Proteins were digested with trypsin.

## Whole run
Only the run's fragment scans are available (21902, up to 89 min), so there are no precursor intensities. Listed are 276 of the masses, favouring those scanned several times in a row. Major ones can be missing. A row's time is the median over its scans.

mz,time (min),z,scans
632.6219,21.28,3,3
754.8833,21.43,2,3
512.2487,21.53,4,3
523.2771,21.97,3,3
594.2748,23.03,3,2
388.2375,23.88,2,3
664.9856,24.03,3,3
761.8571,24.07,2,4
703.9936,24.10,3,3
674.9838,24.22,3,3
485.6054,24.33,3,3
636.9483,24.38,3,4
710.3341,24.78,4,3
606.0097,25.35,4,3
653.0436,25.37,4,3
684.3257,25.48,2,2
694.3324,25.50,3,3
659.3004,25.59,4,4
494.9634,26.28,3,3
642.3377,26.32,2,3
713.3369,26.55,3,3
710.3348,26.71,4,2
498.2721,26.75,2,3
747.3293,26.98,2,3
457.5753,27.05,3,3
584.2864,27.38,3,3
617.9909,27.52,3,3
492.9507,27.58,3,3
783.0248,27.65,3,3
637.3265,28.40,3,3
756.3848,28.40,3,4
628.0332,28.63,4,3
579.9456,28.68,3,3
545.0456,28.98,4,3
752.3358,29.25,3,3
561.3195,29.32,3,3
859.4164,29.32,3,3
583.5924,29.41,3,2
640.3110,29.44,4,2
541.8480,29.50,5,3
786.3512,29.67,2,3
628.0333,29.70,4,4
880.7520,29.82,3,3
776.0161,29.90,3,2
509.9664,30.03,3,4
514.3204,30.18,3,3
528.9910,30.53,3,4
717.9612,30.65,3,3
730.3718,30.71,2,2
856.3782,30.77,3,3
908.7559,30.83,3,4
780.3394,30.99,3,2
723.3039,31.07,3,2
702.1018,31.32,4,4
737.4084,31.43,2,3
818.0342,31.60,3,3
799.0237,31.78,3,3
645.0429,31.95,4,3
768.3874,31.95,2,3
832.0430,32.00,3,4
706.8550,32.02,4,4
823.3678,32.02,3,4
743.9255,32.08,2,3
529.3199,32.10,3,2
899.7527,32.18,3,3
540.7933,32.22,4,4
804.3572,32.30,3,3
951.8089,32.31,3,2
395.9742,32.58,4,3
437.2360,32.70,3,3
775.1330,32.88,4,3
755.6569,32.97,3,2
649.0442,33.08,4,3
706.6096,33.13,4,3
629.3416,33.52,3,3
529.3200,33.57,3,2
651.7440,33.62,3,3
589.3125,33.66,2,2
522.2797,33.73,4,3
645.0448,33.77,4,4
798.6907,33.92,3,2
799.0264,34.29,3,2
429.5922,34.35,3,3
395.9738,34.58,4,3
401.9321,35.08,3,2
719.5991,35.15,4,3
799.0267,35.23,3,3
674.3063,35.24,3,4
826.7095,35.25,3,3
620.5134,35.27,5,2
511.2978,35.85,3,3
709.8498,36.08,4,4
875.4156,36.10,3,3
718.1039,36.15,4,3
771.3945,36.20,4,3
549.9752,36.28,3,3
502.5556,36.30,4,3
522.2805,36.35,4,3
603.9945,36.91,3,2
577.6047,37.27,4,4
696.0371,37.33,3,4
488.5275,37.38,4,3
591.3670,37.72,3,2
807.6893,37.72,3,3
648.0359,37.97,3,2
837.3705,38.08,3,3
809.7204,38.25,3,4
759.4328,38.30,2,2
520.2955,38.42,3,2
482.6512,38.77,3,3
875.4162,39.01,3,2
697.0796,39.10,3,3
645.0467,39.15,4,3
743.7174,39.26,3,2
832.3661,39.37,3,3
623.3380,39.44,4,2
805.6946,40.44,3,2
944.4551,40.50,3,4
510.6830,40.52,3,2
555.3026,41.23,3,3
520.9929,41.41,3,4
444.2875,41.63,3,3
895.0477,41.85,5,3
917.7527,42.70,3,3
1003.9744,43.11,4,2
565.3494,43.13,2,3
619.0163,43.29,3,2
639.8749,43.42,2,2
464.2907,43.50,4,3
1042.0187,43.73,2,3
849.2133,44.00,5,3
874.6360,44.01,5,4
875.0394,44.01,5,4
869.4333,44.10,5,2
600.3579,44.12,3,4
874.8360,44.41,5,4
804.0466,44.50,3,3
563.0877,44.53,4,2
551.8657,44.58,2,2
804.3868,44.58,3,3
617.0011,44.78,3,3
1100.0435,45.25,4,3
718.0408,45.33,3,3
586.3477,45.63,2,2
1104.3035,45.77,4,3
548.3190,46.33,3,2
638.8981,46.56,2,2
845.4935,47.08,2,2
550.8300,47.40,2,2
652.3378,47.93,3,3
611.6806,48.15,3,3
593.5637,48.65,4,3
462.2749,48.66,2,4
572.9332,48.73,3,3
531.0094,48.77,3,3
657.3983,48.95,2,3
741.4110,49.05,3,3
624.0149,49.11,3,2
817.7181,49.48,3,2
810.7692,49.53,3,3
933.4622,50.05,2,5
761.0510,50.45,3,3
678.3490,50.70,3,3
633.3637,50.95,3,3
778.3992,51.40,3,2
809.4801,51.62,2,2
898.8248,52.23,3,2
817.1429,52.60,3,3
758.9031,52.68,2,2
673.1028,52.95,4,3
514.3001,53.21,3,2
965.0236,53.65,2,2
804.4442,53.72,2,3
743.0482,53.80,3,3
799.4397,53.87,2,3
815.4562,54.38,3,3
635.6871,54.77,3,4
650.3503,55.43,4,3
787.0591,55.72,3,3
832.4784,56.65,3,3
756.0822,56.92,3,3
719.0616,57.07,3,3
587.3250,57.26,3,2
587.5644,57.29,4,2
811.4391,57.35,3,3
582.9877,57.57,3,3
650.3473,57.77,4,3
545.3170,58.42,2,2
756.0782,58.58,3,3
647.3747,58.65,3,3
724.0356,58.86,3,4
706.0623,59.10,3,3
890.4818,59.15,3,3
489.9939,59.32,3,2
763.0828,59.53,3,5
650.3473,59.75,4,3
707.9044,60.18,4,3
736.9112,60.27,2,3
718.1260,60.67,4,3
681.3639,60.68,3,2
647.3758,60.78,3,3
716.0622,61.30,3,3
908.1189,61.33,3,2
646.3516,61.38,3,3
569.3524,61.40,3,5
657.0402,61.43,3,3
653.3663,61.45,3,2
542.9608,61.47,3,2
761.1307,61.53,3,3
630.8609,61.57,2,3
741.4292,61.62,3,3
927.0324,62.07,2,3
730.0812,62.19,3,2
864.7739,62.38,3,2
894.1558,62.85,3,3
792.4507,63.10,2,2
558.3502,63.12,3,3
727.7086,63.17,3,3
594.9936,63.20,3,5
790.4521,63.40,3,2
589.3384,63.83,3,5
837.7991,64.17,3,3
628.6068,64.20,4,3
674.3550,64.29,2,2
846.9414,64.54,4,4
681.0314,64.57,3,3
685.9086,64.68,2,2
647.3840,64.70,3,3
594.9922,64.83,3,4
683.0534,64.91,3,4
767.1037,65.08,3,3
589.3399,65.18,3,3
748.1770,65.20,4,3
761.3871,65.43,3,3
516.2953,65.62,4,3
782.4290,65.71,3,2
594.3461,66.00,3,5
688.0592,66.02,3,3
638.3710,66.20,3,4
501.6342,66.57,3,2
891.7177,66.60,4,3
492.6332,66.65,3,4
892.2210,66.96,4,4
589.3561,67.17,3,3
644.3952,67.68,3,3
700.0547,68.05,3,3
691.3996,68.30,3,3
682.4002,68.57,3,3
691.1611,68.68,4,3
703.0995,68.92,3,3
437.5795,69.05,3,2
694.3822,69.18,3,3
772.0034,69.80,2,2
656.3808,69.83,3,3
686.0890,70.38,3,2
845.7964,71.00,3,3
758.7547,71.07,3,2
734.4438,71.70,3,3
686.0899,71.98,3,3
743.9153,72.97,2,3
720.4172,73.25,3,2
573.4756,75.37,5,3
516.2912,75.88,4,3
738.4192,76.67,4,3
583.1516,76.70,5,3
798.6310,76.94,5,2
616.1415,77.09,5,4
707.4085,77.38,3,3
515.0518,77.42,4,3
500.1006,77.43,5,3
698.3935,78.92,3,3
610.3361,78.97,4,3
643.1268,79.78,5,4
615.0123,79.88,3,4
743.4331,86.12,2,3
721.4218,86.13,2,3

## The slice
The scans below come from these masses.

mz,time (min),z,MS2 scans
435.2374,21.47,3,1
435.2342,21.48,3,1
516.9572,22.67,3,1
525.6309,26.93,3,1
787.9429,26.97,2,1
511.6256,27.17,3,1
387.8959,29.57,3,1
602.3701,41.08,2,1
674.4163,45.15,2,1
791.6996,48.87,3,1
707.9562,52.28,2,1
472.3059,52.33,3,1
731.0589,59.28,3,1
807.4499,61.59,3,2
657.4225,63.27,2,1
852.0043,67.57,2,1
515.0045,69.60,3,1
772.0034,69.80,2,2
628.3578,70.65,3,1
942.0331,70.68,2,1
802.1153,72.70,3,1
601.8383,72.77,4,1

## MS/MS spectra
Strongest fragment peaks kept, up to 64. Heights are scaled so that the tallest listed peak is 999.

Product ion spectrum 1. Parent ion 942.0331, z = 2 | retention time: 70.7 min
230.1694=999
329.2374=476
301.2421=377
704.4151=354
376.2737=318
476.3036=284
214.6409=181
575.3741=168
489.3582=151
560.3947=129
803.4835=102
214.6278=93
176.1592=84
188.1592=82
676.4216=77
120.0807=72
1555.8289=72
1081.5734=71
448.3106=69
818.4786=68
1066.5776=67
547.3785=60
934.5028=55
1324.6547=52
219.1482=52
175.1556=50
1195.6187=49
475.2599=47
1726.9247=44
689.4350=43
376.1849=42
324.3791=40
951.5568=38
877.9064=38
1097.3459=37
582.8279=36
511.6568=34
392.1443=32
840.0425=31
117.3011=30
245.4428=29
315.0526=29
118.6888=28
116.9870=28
Match: (+229.16)-VFVEVFDEEALK(+229.16)
Match confidence: confident
Other possibilities: none close
Identified fragments:
120.0807 imm F
230.1694 whole tag
301.2421 a(1)
329.2374 b(1)
376.1849 FVE internal
376.2737 y(1)
392.1443 FDE internal
448.3106 a(2)
476.3036 b(2)
489.3582 y(2)
547.3785 a(3)
560.3947 y(3)
575.3741 b(3)
676.4216 a(4)
689.4350 y(4)
704.4151 b(4)
803.4835 b(5)
818.4786 y(5)

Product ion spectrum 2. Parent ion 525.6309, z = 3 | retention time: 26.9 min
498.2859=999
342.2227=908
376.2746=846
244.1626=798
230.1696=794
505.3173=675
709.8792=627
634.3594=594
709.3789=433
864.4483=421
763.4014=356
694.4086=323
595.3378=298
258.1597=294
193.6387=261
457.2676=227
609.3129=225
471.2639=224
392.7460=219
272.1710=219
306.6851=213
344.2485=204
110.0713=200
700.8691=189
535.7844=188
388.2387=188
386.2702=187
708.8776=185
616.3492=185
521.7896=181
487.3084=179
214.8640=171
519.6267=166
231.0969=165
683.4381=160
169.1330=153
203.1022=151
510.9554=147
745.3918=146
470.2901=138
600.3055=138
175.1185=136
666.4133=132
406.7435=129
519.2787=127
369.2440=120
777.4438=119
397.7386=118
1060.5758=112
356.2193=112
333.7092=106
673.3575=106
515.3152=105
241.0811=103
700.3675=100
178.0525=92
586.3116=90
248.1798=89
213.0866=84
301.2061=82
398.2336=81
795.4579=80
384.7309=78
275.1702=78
Match: (+229.16)-REPVTEEEK(+229.16)
Match confidence: confident
Other possibilities: none close
Identified fragments:
193.6387 b(1)++
203.1022 TE-CO internal
213.0866 TE-H2O internal
230.1696 whole tag
231.0969 TE internal
258.1597 b(2)++
306.6851 b(3)++
356.2193 b(4)++
376.2746 y(1)
386.2702 b(1)
397.7386 b(5)-H2O++
398.2336 b(5)-NH3++
406.7435 b(5)++
471.2639 b(6)++
487.3084 y(2)-H2O
498.2859 b(2)-NH3
505.3173 y(2)
515.3152 b(2)
519.6267 precursor-H2O+++
535.7844 b(7)++
595.3378 b(3)-NH3
600.3055 b(8)++
616.3492 y(3)-H2O
634.3594 y(3)
694.4086 b(4)-NH3
745.3918 y(4)-H2O
763.4014 y(4)
795.4579 b(5)-NH3
864.4483 y(5)
1060.5758 y(7)

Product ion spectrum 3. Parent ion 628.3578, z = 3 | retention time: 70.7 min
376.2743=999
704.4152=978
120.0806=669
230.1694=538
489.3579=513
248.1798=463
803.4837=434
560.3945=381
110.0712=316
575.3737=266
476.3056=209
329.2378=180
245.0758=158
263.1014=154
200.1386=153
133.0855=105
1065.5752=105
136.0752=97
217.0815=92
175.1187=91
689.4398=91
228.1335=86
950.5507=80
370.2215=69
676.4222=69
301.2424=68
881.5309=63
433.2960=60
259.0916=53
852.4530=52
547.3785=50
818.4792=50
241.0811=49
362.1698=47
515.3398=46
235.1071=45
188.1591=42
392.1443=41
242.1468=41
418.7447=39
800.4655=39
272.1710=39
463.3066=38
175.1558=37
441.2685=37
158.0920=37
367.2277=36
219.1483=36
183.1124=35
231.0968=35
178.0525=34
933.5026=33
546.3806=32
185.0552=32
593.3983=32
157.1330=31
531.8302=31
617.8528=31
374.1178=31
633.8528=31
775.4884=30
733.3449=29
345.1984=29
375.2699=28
The same neutral mass as scan 1, in a different charge state and at about the same time. Recurring here: that scan's b(3), b(4), b(5), y(1), y(2), y(3), y(4) and y(5).
Match: (+229.16)-VFVEVFDEEALK(+229.16)
Match confidence: confident
Other possibilities: none close
Identified fragments:
120.0806 imm F
217.0815 DE-CO internal
230.1694 whole tag
231.0968 EE-CO internal
235.1071 FD-CO internal
241.0811 EE-H2O internal
245.0758 DE internal
259.0916 EE internal
263.1014 FD internal
301.2424 a(1)
329.2378 b(1)
362.1698 VFD internal
374.1178 DEE internal
376.2743 y(1)
392.1443 FDE internal
476.3056 b(2)
489.3579 y(2)
547.3785 a(3)
560.3945 y(3)
575.3737 b(3)
676.4222 a(4)
689.4398 y(4)
704.4152 b(4)
775.4884 a(5)
800.4655 y(5)-H2O
803.4837 b(5)
818.4792 y(5)
933.5026 y(6)
950.5507 b(6)
1065.5752 b(7)

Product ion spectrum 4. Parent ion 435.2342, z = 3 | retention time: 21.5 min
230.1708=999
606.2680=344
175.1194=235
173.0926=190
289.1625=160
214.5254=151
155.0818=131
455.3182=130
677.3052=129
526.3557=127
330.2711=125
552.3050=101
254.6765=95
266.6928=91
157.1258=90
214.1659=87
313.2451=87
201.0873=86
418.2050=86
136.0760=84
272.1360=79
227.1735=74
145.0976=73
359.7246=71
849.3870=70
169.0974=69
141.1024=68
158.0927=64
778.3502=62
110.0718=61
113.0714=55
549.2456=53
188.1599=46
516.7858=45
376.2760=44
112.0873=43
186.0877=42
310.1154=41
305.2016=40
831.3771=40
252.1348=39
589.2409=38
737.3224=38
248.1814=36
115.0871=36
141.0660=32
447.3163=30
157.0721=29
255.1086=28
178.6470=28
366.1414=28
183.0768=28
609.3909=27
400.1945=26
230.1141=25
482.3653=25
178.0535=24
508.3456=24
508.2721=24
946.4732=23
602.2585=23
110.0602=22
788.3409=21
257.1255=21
Match: K(+229.16)PATAGMENR
Match confidence: fairly confident
Other possibilities: none close
Identified fragments:
112.0873 imm R-NH3
158.0927 y(1)-NH3
175.1194 y(1)
230.1141 TAG internal
230.1708 whole tag
254.6765 b(3)-H2O++
272.1360 y(2)-NH3
289.1625 y(2)
305.2016 b(4)-H2O++
330.2711 a(1)
400.1945 y(3)-H2O
418.2050 y(3)
455.3182 b(2)
508.2721 b(8)++
508.3456 b(3)-H2O
526.3557 b(3)
549.2456 y(4)
589.2409 y(5)-NH3
606.2680 y(5)
609.3909 b(4)-H2O
677.3052 y(6)
778.3502 y(7)
831.3771 y(8)-H2O
849.3870 y(8)

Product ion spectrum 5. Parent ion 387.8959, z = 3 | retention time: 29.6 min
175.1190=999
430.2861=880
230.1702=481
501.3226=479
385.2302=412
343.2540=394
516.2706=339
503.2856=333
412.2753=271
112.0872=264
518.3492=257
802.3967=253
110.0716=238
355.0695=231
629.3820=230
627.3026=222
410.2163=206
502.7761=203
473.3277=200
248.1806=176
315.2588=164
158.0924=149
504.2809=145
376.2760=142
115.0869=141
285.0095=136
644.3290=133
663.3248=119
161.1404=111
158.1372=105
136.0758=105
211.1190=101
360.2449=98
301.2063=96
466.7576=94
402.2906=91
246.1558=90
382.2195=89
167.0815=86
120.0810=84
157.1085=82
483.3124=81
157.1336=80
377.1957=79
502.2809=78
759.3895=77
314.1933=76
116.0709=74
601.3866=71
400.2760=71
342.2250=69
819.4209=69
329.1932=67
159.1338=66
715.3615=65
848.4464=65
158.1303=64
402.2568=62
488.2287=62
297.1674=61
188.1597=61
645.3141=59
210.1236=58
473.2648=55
Match: (+229.16)-LSAQMARR
Match confidence: confident
Other possibilities: none close
Identified fragments:
112.0872 imm R-NH3
157.1085 y(1)-H2O
158.0924 y(1)-NH3
175.1190 y(1)
230.1702 whole tag
314.1933 y(2)-NH3
315.2588 a(1)
343.2540 b(1)
382.2195 precursor-NH3+++
385.2302 y(3)-NH3
402.2568 y(3)
402.2906 a(2)
410.2163 y(7)++
412.2753 b(2)-H2O
430.2861 b(2)
473.3277 a(3)
483.3124 b(3)-H2O
501.3226 b(3)
516.2706 y(4)-NH3
601.3866 a(4)
629.3820 b(4)
644.3290 y(5)-NH3
715.3615 y(6)-NH3
802.3967 y(7)-NH3
819.4209 y(7)

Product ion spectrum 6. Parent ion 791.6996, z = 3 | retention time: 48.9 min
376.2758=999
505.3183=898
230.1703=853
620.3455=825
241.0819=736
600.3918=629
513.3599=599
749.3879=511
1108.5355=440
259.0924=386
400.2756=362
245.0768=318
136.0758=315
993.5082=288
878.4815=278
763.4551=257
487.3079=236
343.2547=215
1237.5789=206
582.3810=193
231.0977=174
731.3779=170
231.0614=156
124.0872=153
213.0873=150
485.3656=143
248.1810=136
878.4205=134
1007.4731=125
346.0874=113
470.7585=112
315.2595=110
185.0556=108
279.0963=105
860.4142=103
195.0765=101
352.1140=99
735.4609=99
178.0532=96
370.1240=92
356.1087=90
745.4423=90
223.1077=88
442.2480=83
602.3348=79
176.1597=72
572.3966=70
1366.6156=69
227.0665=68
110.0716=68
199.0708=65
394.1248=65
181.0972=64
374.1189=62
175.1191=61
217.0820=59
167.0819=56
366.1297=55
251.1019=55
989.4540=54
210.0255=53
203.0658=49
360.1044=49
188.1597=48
Match: (+229.16)-LGLSYDDDEEEEEDEK(+229.16)
Match confidence: confident
Other possibilities: none close
Identified fragments:
136.0758 imm Y
203.0658 DD-CO internal
217.0820 DE-CO internal
223.1077 SY-CO internal
227.0665 DE-H2O internal
230.1703 whole tag
231.0614 DD internal
231.0977 EE-CO internal
241.0819 EE-H2O internal
245.0768 DE internal
251.1019 SY internal
259.0924 EE internal
279.0963 YD internal
315.2595 a(1)
343.2547 b(1)
346.0874 DDD internal
356.1087 DEE-H2O internal
360.1044 DDE internal
366.1297 SYD internal
374.1189 DEE internal
376.2758 y(1)
394.1248 YDD internal
400.2756 b(2)
485.3656 a(3)
487.3079 y(2)-H2O
505.3183 y(2)
513.3599 b(3)
572.3966 a(4)
582.3810 b(4)-H2O
600.3918 b(4)
602.3348 y(3)-H2O
620.3455 y(3)
731.3779 y(4)-H2O
735.4609 a(5)
745.4423 b(5)-H2O
749.3879 y(4)
763.4551 b(5)
860.4142 y(5)-H2O
878.4815 b(6)
989.4540 y(6)-H2O
993.5082 b(7)
1007.4731 y(6)
1108.5355 b(8)
1237.5789 b(9)
1366.6156 b(10)

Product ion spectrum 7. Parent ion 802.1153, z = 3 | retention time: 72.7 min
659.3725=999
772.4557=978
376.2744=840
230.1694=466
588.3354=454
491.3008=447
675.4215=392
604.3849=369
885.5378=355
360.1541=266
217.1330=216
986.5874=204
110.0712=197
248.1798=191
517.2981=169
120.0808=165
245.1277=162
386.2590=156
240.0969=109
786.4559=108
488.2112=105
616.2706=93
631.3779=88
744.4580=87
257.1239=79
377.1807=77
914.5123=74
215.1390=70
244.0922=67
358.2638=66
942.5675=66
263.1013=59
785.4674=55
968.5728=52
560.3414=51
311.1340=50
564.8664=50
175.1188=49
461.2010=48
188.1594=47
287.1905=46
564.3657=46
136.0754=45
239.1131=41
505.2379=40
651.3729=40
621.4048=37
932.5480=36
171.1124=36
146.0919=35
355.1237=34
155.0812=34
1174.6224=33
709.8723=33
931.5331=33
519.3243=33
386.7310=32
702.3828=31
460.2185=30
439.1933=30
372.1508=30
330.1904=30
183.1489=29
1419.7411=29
Match: (+229.16)-GVMAALLTPFDQQQALDK(+229.16)
Match confidence: confident
Other possibilities: none close
Identified fragments:
120.0808 imm F
215.1390 LT internal
217.1330 PF-CO internal
230.1694 whole tag
244.0922 DQ internal
245.1277 PF internal
257.1239 QQ internal
263.1013 FD internal
287.1905 b(1)
358.2638 a(2)
360.1541 PFD internal
372.1508 DQQ internal
376.2744 y(1)
386.2590 b(2)
461.2010 TPFD internal
488.2112 PFDQ internal
491.3008 y(2)
517.2981 b(3)
560.3414 a(4)
588.3354 b(4)
604.3849 y(3)
616.2706 PFDQQ internal
631.3779 a(5)
659.3725 b(5)
675.4215 y(4)
709.8723 y(10)++
744.4580 a(6)
772.4557 b(6)
785.4674 y(5)-H2O
786.4559 y(5)-NH3
885.5378 b(7)
914.5123 y(6)-NH3
931.5331 y(6)
968.5728 b(8)-H2O
986.5874 b(8)
1174.6224 y(8)

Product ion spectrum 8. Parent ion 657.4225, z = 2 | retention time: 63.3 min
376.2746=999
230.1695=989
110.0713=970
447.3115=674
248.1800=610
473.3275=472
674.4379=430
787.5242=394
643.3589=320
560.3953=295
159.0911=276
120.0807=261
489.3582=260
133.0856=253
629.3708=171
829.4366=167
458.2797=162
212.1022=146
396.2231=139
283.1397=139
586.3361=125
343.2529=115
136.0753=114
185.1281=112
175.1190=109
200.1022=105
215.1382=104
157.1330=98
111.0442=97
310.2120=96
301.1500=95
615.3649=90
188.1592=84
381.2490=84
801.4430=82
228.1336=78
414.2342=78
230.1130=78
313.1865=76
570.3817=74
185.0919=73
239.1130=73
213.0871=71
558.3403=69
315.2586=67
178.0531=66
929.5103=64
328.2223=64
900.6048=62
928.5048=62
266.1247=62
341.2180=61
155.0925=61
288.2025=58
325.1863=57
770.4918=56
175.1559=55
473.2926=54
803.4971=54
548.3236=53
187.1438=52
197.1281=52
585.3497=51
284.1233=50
Match: IAQTLLNLAK(+229.16)
Match confidence: confident
Other possibilities: none close
Identified fragments:
157.1330 a(2)
185.1281 b(2)
230.1695 whole tag
283.1397 AQT-H2O internal
301.1500 AQT internal
310.2120 TLL-H2O internal
313.1865 b(3)
328.2223 TLL internal
341.2180 LLN internal
376.2746 y(1)
396.2231 b(4)-H2O
414.2342 b(4)
447.3115 y(2)
560.3953 y(3)
674.4379 y(4)
770.4918 y(5)-NH3
787.5242 y(5)
900.6048 y(6)

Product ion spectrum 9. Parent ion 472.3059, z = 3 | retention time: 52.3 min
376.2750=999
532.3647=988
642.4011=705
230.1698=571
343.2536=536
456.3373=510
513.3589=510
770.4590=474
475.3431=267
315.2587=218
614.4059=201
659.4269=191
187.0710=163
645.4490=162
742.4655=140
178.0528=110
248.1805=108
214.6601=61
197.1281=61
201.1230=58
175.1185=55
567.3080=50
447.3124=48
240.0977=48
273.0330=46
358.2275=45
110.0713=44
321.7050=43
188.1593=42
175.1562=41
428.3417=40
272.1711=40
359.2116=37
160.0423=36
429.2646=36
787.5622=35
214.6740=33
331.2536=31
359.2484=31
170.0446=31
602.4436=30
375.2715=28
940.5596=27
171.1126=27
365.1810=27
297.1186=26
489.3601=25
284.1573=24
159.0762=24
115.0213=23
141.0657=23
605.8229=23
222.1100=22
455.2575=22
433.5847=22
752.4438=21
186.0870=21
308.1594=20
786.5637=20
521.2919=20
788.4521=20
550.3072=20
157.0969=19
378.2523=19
Match: (+229.16)-IIGEQLGVK(+229.16)
Match confidence: confident
Other possibilities: none close
Identified fragments:
157.0969 GV internal
159.0762 GE-CO internal
171.1126 IG internal
187.0710 GE internal
230.1698 whole tag
315.2587 a(1)
343.2536 b(1)
359.2484 y(1)-NH3
376.2750 y(1)
428.3417 a(2)
456.3373 b(2)
475.3431 y(2)
513.3589 b(3)
532.3647 y(3)
614.4059 a(4)
642.4011 b(4)
645.4490 y(4)
742.4655 a(5)
752.4438 b(5)-H2O
770.4590 b(5)
940.5596 b(7)

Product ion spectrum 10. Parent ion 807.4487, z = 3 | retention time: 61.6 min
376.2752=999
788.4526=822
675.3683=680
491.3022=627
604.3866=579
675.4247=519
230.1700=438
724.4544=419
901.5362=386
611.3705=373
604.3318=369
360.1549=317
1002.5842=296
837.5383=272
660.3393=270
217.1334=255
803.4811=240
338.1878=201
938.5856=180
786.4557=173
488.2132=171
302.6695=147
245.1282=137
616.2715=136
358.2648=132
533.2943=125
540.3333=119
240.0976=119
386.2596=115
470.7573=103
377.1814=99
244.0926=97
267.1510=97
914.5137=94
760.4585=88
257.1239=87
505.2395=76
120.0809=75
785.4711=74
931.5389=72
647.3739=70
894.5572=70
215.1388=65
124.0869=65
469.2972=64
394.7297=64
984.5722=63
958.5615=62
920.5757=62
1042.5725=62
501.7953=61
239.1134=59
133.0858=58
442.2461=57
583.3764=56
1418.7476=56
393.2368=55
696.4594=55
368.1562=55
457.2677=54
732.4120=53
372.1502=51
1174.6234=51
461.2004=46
Relative to scan 7, the neutral mass is about 16.00 Da heavier. Recurring here: scan 7's b(2), y(1), y(2), y(3), y(4), y(6) and y(8). Shifted by that mass: scan 7's b(3) to 533.2943, b(4) to 604.3318, b(5) to 675.3683, b(6) to 788.4526, b(7) to 901.5362.
Match: (+229.16)-GVM(+15.99)AALLTPFDQQQALDK(+229.16)
Match confidence: confident
Other possibilities: none close
Identified fragments:
120.0809 imm F
215.1388 LT internal
217.1334 PF-CO internal
230.1700 whole tag
244.0926 DQ internal
245.1282 PF internal
257.1239 QQ internal
358.2648 a(2)
360.1549 PFD internal
372.1502 DQQ internal
376.2752 y(1)
386.2596 b(2)
393.2368 y(5)-H2O++
457.2677 y(6)-H2O++
461.2004 TPFD internal
469.2972 b(3)-CH4SO
488.2132 PFDQ internal
491.3022 y(2)
533.2943 b(3)
540.3333 b(4)-CH4SO
604.3318 b(4)
604.3866 y(3)
611.3705 b(5)-CH4SO
616.2715 PFDQQ internal
647.3739 a(5)
675.3683 b(5)
675.4247 y(4)
724.4544 b(6)-CH4SO
760.4585 a(6)
785.4711 y(5)-H2O
786.4557 y(5)-NH3
788.4526 b(6)
803.4811 y(5)
837.5383 b(7)-CH4SO
901.5362 b(7)
914.5137 y(6)-NH3
931.5389 y(6)
938.5856 b(8)-CH4SO
984.5722 b(8)-H2O
1002.5842 b(8)
1042.5725 y(7)-NH3
1174.6234 y(8)
1418.7476 y(10)

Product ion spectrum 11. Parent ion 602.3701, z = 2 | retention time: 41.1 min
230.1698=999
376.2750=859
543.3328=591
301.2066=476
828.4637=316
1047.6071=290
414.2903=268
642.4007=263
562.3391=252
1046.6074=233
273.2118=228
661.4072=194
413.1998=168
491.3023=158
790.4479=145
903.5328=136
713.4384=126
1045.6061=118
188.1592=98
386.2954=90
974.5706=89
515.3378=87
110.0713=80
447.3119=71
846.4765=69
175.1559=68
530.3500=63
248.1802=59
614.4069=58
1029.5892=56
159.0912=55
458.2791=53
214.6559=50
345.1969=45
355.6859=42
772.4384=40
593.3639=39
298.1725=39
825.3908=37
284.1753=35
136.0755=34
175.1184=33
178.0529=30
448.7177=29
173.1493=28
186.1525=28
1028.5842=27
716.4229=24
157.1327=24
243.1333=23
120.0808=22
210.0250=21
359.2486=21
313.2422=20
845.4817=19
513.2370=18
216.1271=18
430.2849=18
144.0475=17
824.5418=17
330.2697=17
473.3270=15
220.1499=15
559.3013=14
Match: (+229.16)-ALEVADK(+229.16)
Match confidence: confident
Other possibilities: none close
Identified fragments:
230.1698 whole tag
243.1333 LE internal
273.2118 a(1)
301.2066 b(1)
359.2486 y(1)-NH3
376.2750 y(1)
386.2954 a(2)
414.2903 b(2)
491.3023 y(2)
515.3378 a(3)
543.3328 b(3)
562.3391 y(3)
593.3639 precursor-H2O++
614.4069 a(4)
642.4007 b(4)
661.4072 y(4)
713.4384 b(5)
772.4384 y(5)-H2O
790.4479 y(5)
828.4637 b(6)
903.5328 y(6)

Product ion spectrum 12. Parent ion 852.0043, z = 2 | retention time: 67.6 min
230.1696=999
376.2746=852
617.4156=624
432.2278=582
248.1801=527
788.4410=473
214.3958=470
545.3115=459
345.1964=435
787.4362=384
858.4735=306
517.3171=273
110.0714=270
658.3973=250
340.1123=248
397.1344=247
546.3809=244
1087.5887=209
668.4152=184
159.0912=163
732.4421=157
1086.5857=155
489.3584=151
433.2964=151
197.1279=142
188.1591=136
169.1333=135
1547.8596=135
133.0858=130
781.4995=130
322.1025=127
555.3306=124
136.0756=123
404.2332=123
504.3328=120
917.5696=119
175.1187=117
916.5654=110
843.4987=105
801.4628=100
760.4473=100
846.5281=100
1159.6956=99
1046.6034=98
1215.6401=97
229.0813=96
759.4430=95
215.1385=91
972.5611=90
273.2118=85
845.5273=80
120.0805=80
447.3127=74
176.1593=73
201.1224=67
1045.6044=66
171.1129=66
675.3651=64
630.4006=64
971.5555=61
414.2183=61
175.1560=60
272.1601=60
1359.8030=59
Match: (+229.16)-DSILEAIDAGIK(+229.16)
Match confidence: confident
Other possibilities: none close
Identified fragments:
171.1129 GI internal
201.1224 SI internal
230.1696 whole tag
345.1964 b(1)
376.2746 y(1)
404.2332 a(2)
414.2183 b(2)-H2O
432.2278 b(2)
489.3584 y(2)
517.3171 a(3)
545.3115 b(3)
546.3809 y(3)
617.4156 y(4)
630.4006 a(4)
658.3973 b(4)
732.4421 y(5)
759.4430 a(5)
787.4362 b(5)
845.5273 y(6)
858.4735 b(6)
916.5654 y(7)
917.5696 y(7) M+1
971.5555 b(7)
1045.6044 y(8)
1086.5857 b(8)
1087.5887 b(8) M+1

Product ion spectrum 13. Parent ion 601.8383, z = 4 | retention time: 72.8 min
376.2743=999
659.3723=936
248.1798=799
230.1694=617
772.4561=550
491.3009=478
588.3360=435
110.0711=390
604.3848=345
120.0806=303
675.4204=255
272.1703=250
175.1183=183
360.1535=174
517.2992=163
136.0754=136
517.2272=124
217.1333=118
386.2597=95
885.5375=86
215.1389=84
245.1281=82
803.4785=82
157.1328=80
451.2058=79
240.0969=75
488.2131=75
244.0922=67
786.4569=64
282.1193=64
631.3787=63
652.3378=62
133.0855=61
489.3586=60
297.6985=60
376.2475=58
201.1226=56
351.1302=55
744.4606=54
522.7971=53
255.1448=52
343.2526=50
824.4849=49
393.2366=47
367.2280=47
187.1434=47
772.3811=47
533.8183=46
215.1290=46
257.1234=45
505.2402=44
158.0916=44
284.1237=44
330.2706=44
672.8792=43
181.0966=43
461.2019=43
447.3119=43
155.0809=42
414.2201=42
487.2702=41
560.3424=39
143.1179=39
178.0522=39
Same neutral mass as scan 7, in a different charge state and at about the same time. Shared peaks include that scan's b(4), b(5), b(6), b(7), y(1), y(2), y(3) and y(4).
Match: (+229.16)-GVMAALLTPFDQQQALDK(+229.16)
Match confidence: confident
Other possibilities: none close
Identified fragments:
120.0806 imm F
187.1434 LT-CO internal
215.1389 LT internal
217.1333 PF-CO internal
230.1694 whole tag
244.0922 DQ internal
245.1281 PF internal
257.1234 QQ internal
360.1535 PFD internal
376.2743 y(1)
386.2597 b(2)
393.2366 y(5)-H2O++
461.2019 TPFD internal
488.2131 PFDQ internal
491.3009 y(2)
517.2992 b(3)
560.3424 a(4)
588.3360 b(4)
604.3848 y(3)
631.3787 a(5)
652.3378 y(9)-H2O++
659.3723 b(5)
675.4204 y(4)
744.4606 a(6)
772.4561 b(6)
786.4569 y(5)-NH3
803.4785 y(5)
885.5375 b(7)

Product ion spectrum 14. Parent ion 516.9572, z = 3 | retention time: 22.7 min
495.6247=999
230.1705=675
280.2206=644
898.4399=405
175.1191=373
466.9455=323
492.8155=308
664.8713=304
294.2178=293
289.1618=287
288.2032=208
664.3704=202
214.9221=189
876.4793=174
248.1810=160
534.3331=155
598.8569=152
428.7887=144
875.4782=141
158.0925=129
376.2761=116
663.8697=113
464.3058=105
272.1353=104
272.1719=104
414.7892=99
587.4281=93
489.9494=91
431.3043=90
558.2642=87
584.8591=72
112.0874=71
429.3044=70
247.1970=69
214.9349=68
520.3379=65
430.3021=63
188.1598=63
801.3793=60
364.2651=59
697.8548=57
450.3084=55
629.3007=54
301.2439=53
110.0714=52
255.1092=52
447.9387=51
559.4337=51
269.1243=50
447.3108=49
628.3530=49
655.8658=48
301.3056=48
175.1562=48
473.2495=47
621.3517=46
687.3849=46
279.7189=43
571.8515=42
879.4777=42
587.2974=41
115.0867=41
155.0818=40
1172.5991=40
Match: (+229.16)-K(+229.16)PATAGM(+15.99)ENR
Match confidence: confident
Other possibilities: none close
Identified fragments:
112.0874 imm R-NH3
158.0925 y(1)-NH3
175.1191 y(1)
230.1705 whole tag
272.1353 y(2)-NH3
289.1618 y(2)
294.2178 b(1)++
428.7887 b(4)++
464.3058 b(5)++
492.8155 b(6)++
495.6247 precursor-CH4SO+++
558.2642 y(5)-CH4SO
559.4337 a(1)
587.4281 b(1)
629.3007 y(6)-CH4SO
898.4399 y(9)-CH4SO

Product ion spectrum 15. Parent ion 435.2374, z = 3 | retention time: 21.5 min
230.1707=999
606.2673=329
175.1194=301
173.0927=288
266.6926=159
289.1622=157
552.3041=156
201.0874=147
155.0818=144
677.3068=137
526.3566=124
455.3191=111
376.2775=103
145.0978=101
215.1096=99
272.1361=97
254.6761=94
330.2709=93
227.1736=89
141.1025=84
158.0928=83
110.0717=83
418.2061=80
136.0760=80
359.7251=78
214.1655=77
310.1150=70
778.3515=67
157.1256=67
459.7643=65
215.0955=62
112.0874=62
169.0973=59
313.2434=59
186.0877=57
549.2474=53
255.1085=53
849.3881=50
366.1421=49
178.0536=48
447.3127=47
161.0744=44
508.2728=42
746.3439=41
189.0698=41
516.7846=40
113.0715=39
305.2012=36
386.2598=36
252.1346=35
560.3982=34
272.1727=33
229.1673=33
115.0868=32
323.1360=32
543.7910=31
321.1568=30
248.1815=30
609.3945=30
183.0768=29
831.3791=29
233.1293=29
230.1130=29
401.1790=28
Same precursor as scan 4 and at about the same time. The peaks in common include that scan's y(1), y(2), y(3), y(4), y(5), y(6), y(7) and y(8).
Match: K(+229.16)PATAGMENR
Match confidence: fairly confident
Other possibilities: (+229.16)-KPATAGMENR, doubtful
Identified fragments, assuming the first:
112.0874 imm R-NH3
158.0928 y(1)-NH3
175.1194 y(1)
230.1130 TAG internal
230.1707 whole tag
254.6761 b(3)-H2O++
272.1361 y(2)-NH3
289.1622 y(2)
305.2012 b(4)-H2O++
330.2709 a(1)
401.1790 y(3)-NH3
418.2061 y(3)
455.3191 b(2)
508.2728 b(8)++
526.3566 b(3)
549.2474 y(4)
606.2673 y(5)
609.3945 b(4)-H2O
677.3068 y(6)
778.3515 y(7)
831.3791 y(8)-H2O
849.3881 y(8)

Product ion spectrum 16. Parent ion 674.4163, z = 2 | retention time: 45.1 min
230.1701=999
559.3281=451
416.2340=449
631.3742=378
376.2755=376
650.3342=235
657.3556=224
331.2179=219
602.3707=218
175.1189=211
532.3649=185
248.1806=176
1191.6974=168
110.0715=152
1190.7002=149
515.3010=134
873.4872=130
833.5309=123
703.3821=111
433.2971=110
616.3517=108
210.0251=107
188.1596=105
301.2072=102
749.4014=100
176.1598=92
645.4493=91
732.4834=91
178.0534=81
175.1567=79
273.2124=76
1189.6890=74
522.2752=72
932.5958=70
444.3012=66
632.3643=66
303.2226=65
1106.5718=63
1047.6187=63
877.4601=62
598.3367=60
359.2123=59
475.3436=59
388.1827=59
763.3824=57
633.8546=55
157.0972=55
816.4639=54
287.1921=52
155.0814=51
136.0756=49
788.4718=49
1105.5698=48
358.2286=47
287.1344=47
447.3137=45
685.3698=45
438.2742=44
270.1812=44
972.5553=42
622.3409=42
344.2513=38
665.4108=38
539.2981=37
Match: (+229.16)-ADVTSLGVK(+229.16)
Match confidence: confident
Other possibilities: none close
Identified fragments:
230.1701 whole tag
270.1812 LGV internal
273.2124 a(1)
301.2072 b(1)
358.2286 y(5)-NH3++
376.2755 y(1)
416.2340 b(2)
475.3436 y(2)
515.3010 b(3)
532.3649 y(3)
598.3367 b(4)-H2O
616.3517 b(4)
645.4493 y(4)
665.4108 precursor-H2O++
685.3698 b(5)-H2O
703.3821 b(5)
732.4834 y(5)
788.4718 a(6)
816.4639 b(6)
833.5309 y(6)
873.4872 b(7)
932.5958 y(7)
972.5553 b(8)
1047.6187 y(8)

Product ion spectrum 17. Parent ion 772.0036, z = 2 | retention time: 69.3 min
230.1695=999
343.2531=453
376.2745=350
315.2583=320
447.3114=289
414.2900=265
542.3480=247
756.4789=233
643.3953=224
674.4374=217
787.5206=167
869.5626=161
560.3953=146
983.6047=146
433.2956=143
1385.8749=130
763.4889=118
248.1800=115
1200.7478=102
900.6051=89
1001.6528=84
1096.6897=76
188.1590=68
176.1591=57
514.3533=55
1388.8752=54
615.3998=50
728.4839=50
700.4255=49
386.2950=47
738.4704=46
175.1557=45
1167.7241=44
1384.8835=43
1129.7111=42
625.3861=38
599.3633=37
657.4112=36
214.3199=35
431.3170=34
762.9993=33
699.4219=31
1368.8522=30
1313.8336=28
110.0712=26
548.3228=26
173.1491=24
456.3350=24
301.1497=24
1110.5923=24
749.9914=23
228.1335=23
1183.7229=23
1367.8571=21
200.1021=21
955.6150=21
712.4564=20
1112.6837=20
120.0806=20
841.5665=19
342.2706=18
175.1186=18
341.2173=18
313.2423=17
Compared with scan 8, this peptide measures about 229.16 Da heavier. Recurring here: scan 8's y(1), y(2), y(3), y(4), y(5) and y(6). Shifted by that mass: scan 8's b(2) to 414.2900, b(3) to 542.3480, b(4) to 643.3953.
Match: (+229.16)-IAQTLLNLAK(+229.16)
Match confidence: confident
Other possibilities: none close
Identified fragments:
200.1021 AQ internal
228.1335 LN internal
230.1695 whole tag
301.1497 AQT internal
315.2583 a(1)
341.2173 LLN internal
343.2531 b(1)
376.2745 y(1)
386.2950 a(2)
414.2900 b(2)
447.3114 y(2)
514.3533 a(3)
542.3480 b(3)
560.3953 y(3)
615.3998 a(4)
625.3861 b(4)-H2O
643.3953 b(4)
657.4112 y(4)-NH3
674.4374 y(4)
728.4839 a(5)
738.4704 b(5)-H2O
756.4789 b(5)
762.9993 precursor-H2O++
763.4889 precursor-NH3++
787.5206 y(5)
841.5665 a(6)
869.5626 b(6)
900.6051 y(6)
955.6150 a(7)
983.6047 b(7)
1001.6528 y(7)
1096.6897 b(8)
1112.6837 y(8)-NH3
1129.7111 y(8)
1167.7241 b(9)
1183.7229 y(9)-NH3
1200.7478 y(9)

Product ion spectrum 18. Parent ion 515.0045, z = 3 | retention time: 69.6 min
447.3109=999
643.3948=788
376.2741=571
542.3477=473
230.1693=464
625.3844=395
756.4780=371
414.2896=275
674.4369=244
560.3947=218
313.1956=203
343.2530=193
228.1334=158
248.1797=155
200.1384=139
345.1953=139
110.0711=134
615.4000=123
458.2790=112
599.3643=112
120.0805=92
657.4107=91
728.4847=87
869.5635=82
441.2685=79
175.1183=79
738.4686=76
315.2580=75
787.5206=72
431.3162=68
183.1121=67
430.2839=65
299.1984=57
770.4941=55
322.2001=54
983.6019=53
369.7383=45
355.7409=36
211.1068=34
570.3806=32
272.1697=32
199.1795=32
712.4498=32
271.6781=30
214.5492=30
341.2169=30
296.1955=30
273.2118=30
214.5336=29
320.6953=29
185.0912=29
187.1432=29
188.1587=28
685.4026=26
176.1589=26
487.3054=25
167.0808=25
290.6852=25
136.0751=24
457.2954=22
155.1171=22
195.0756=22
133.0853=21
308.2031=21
The same neutral mass as scan 17, at another charge and at about the same time. Recurring here: scan 17's b(5), b(6), b(7), y(1), y(2), y(3), y(4) and y(5).
Match: (+229.16)-IAQTLLNLAK(+229.16)
Match confidence: confident
Other possibilities: none close
Identified fragments:
200.1384 LN-CO internal
228.1334 LN internal
230.1693 whole tag
315.2580 a(1)
341.2169 LLN internal
343.2530 b(1)
376.2741 y(1)
414.2896 b(2)
430.2839 y(2)-NH3
447.3109 y(2)
542.3477 b(3)
560.3947 y(3)
615.4000 a(4)
625.3844 b(4)-H2O
643.3948 b(4)
657.4107 y(4)-NH3
674.4369 y(4)
728.4847 a(5)
738.4686 b(5)-H2O
756.4780 b(5)
770.4941 y(5)-NH3
787.5206 y(5)
869.5635 b(6)
983.6019 b(7)

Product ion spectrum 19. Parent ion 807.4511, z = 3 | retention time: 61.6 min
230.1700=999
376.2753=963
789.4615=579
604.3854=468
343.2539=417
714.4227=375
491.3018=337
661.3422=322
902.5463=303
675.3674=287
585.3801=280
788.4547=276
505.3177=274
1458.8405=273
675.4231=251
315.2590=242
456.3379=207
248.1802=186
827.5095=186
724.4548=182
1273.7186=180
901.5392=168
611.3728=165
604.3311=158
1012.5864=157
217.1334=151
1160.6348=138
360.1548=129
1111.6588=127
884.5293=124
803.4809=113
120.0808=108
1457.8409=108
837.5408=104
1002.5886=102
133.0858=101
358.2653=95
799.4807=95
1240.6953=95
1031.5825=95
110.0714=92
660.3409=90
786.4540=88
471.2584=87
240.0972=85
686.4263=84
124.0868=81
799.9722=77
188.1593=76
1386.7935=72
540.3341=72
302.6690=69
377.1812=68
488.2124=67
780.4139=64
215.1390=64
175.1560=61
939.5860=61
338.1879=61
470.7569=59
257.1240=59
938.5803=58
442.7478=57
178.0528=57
The same precursor as scan 10 and at about the same time. Recurring here: that scan's b(6), b(7), b(8), y(1), y(2), y(3), y(4) and y(5).
Match: (+229.16)-GVM(+15.99)AALLTPFDQQQALDK(+229.16)
Match confidence: fairly confident
Other possibilities: none close
Identified fragments:
120.0808 imm F
230.1700 whole tag
358.2653 a(2)
360.1548 PFD internal
376.2753 y(1)
488.2124 PFDQ internal
491.3018 y(2)
540.3341 b(4)-CH4SO
604.3311 b(4)
604.3854 y(3)
611.3728 b(5)-CH4SO
675.3674 b(5)
675.4231 y(4)
724.4548 b(6)-CH4SO
786.4540 y(5)-NH3
788.4547 b(6)
803.4809 y(5)
837.5408 b(7)-CH4SO
901.5392 b(7)
938.5803 b(8)-CH4SO
939.5860 b(8)-CH4SO M+1
1002.5886 b(8)

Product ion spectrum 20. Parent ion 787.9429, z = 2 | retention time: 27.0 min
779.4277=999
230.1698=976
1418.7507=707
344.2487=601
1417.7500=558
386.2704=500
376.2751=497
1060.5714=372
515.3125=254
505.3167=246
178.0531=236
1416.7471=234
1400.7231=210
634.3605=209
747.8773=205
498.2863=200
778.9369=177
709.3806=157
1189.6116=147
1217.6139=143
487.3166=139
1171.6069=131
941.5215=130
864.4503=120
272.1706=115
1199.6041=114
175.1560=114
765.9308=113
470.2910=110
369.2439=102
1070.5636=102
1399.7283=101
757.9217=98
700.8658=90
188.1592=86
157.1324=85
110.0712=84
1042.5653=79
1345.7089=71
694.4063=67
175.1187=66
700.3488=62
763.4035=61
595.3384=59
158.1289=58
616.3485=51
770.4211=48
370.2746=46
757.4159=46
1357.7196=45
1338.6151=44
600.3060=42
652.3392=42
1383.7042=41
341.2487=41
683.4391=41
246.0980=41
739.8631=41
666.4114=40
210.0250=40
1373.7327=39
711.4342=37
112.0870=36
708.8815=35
Same neutral mass as scan 2, at another charge and at about the same time. The peaks in common include that scan's b(2), b(8)++, y(1), y(2), y(3), y(4), y(5) and y(7).
Match: (+229.16)-REPVTEEEK(+229.16)
Match confidence: confident
Other possibilities: none close
Identified fragments:
112.0870 imm R-NH3
230.1698 whole tag
376.2751 y(1)
386.2704 b(1)
487.3166 a(2)
498.2863 b(2)-NH3
505.3167 y(2)
515.3125 b(2)
595.3384 b(3)-NH3
600.3060 b(8)++
616.3485 y(3)-H2O
634.3605 y(3)
683.4391 a(4)
694.4063 b(4)-NH3
711.4342 b(4)
763.4035 y(4)
778.9369 precursor-H2O++
779.4277 precursor-NH3++
864.4503 y(5)
941.5215 b(6)
1042.5653 y(7)-H2O
1060.5714 y(7)
1070.5636 b(7)
1171.6069 y(8)-H2O
1189.6116 y(8)
1199.6041 b(8)

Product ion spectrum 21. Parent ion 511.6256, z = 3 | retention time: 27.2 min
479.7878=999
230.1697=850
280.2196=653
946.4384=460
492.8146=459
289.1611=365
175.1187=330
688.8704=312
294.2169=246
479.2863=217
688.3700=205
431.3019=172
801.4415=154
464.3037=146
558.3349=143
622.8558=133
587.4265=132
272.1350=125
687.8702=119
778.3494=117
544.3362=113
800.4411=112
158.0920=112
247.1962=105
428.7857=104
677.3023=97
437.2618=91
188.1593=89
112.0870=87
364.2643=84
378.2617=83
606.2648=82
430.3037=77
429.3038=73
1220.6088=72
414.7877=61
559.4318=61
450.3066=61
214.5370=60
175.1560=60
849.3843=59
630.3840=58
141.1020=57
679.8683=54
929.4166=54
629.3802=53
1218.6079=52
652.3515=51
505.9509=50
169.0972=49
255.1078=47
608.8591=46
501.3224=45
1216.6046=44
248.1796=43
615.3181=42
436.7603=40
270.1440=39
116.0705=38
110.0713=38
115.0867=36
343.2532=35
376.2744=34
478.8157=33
Against scan 15, this peptide measures about 229.16 Da heavier. The peaks in common include that scan's y(1), y(2), y(5), y(6), y(7) and y(8). Moved by the same mass, divided by the ion's charge: scan 15's b(8)++ to 622.8558.
Match: (+229.16)-K(+229.16)PATAGMENR
Match confidence: confident
Other possibilities: none close
Identified fragments:
112.0870 imm R-NH3
158.0920 y(1)-NH3
175.1187 y(1)
230.1697 whole tag
270.1440 PAT internal
272.1350 y(2)-NH3
289.1611 y(2)
294.2169 b(1)++
378.2617 b(3)++
428.7857 b(4)++
464.3037 b(5)++
492.8146 b(6)++
505.9509 precursor-NH3+++
558.3349 b(7)++
559.4318 a(1)
587.4265 b(1)
606.2648 y(5)
622.8558 b(8)++
677.3023 y(6)
778.3494 y(7)
849.3843 y(8)
929.4166 y(9)-NH3
946.4384 y(9)

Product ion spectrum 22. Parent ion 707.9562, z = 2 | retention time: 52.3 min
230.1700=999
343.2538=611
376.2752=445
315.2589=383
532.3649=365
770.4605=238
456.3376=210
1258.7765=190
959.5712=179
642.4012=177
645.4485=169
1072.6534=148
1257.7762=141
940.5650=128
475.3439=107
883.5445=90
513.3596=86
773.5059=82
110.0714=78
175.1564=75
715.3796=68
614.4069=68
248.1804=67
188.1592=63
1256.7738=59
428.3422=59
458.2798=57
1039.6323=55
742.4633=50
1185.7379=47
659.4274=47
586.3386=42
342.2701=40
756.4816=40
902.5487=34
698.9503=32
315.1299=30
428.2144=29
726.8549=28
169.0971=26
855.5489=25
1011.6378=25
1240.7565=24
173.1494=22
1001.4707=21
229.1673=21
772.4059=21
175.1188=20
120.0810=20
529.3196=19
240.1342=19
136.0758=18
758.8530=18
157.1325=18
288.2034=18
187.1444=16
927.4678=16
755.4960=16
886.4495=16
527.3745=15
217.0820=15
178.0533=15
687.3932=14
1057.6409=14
Same neutral mass as scan 9, in a different charge state and at about the same time. Recurring here: that scan's b(3), b(4), b(5), b(7), y(1), y(2), y(3) and y(4).
Match: (+229.16)-IIGEQLGVK(+229.16)
Match confidence: confident
Other possibilities: none close
Identified fragments:
230.1700 whole tag
315.1299 GEQ internal
315.2589 a(1)
343.2538 b(1)
376.2752 y(1)
428.2144 IGEQ internal
428.3422 a(2)
456.3376 b(2)
475.3439 y(2)
513.3596 b(3)
532.3649 y(3)
614.4069 a(4)
642.4012 b(4)
645.4485 y(4)
698.9503 precursor-H2O++
742.4633 a(5)
756.4816 y(5)-NH3
770.4605 b(5)
773.5059 y(5)
855.5489 a(6)
883.5445 b(6)
902.5487 y(6)
940.5650 b(7)
959.5712 y(7)
1011.6378 a(8)
1039.6323 b(8)
1072.6534 y(8)

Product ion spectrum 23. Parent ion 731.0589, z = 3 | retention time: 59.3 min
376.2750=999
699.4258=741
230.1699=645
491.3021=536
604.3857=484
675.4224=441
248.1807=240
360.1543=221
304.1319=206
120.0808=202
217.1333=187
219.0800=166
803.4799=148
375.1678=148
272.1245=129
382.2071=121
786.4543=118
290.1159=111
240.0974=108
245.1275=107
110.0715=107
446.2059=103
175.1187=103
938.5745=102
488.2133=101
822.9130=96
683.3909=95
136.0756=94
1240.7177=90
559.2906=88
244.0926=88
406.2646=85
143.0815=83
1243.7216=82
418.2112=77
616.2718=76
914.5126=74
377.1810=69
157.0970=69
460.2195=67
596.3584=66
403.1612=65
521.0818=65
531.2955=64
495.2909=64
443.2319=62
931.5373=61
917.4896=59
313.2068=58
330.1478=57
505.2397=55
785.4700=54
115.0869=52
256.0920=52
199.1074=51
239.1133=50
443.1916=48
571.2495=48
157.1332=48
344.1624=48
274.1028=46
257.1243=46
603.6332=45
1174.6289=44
Compared with scan 10, this peptide measures about 229.17 Da lighter. The peaks in common include that scan's y(1), y(2), y(3), y(4), y(5), y(6) and y(8). Moved by the same mass: that scan's b(3) to 304.1319, b(4) to 375.1678, b(5) to 446.2059, b(6) to 559.2906.
Match: GVM(+15.99)AALLTPFDQQQALDK(+229.16)
Match confidence: confident
Other possibilities: none close
Identified fragments:
115.0869 AA-CO internal
120.0808 imm F
143.0815 AA internal
157.0970 b(2)
199.1074 TP internal
217.1333 PF-CO internal
219.0800 M(+15.99)A internal
230.1699 whole tag
244.0926 DQ internal
245.1275 PF internal
257.1243 QQ internal
290.1159 M(+15.99)AA internal
304.1319 b(3)
360.1543 PFD internal
375.1678 b(4)
376.2750 y(1)
382.2071 b(5)-CH4SO
418.2112 a(5)
446.2059 b(5)
488.2133 PFDQ internal
491.3021 y(2)
495.2909 b(6)-CH4SO
531.2955 a(6)
559.2906 b(6)
604.3857 y(3)
616.2718 PFDQQ internal
675.4224 y(4)
785.4700 y(5)-H2O
786.4543 y(5)-NH3
803.4799 y(5)
914.5126 y(6)-NH3
931.5373 y(6)
1174.6289 y(8)

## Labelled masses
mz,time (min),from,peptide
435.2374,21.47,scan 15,K(+229.16)PATAGMENR (site uncertain)
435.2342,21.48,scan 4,K(+229.16)PATAGMENR
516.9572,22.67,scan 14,(+229.16)-K(+229.16)PATAGM(+15.99)ENR
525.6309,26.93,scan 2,(+229.16)-REPVTEEEK(+229.16)
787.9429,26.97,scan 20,(+229.16)-REPVTEEEK(+229.16)
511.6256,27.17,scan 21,(+229.16)-K(+229.16)PATAGMENR
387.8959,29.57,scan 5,(+229.16)-LSAQMARR
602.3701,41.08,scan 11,(+229.16)-ALEVADK(+229.16)
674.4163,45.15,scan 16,(+229.16)-ADVTSLGVK(+229.16)
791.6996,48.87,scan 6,(+229.16)-LGLSYDDDEEEEEDEK(+229.16)
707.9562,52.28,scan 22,(+229.16)-IIGEQLGVK(+229.16)
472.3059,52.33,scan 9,(+229.16)-IIGEQLGVK(+229.16)
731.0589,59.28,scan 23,GVM(+15.99)AALLTPFDQQQALDK(+229.16)
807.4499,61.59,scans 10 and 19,(+229.16)-GVM(+15.99)AALLTPFDQQQALDK(+229.16)
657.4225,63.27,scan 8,IAQTLLNLAK(+229.16)
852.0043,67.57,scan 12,(+229.16)-DSILEAIDAGIK(+229.16)
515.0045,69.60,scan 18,(+229.16)-IAQTLLNLAK(+229.16)
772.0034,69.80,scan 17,(+229.16)-IAQTLLNLAK(+229.16)
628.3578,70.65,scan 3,(+229.16)-VFVEVFDEEALK(+229.16)
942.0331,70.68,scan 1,(+229.16)-VFVEVFDEEALK(+229.16)
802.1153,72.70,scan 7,(+229.16)-GVMAALLTPFDQQQALDK(+229.16)
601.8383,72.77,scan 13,(+229.16)-GVMAALLTPFDQQQALDK(+229.16)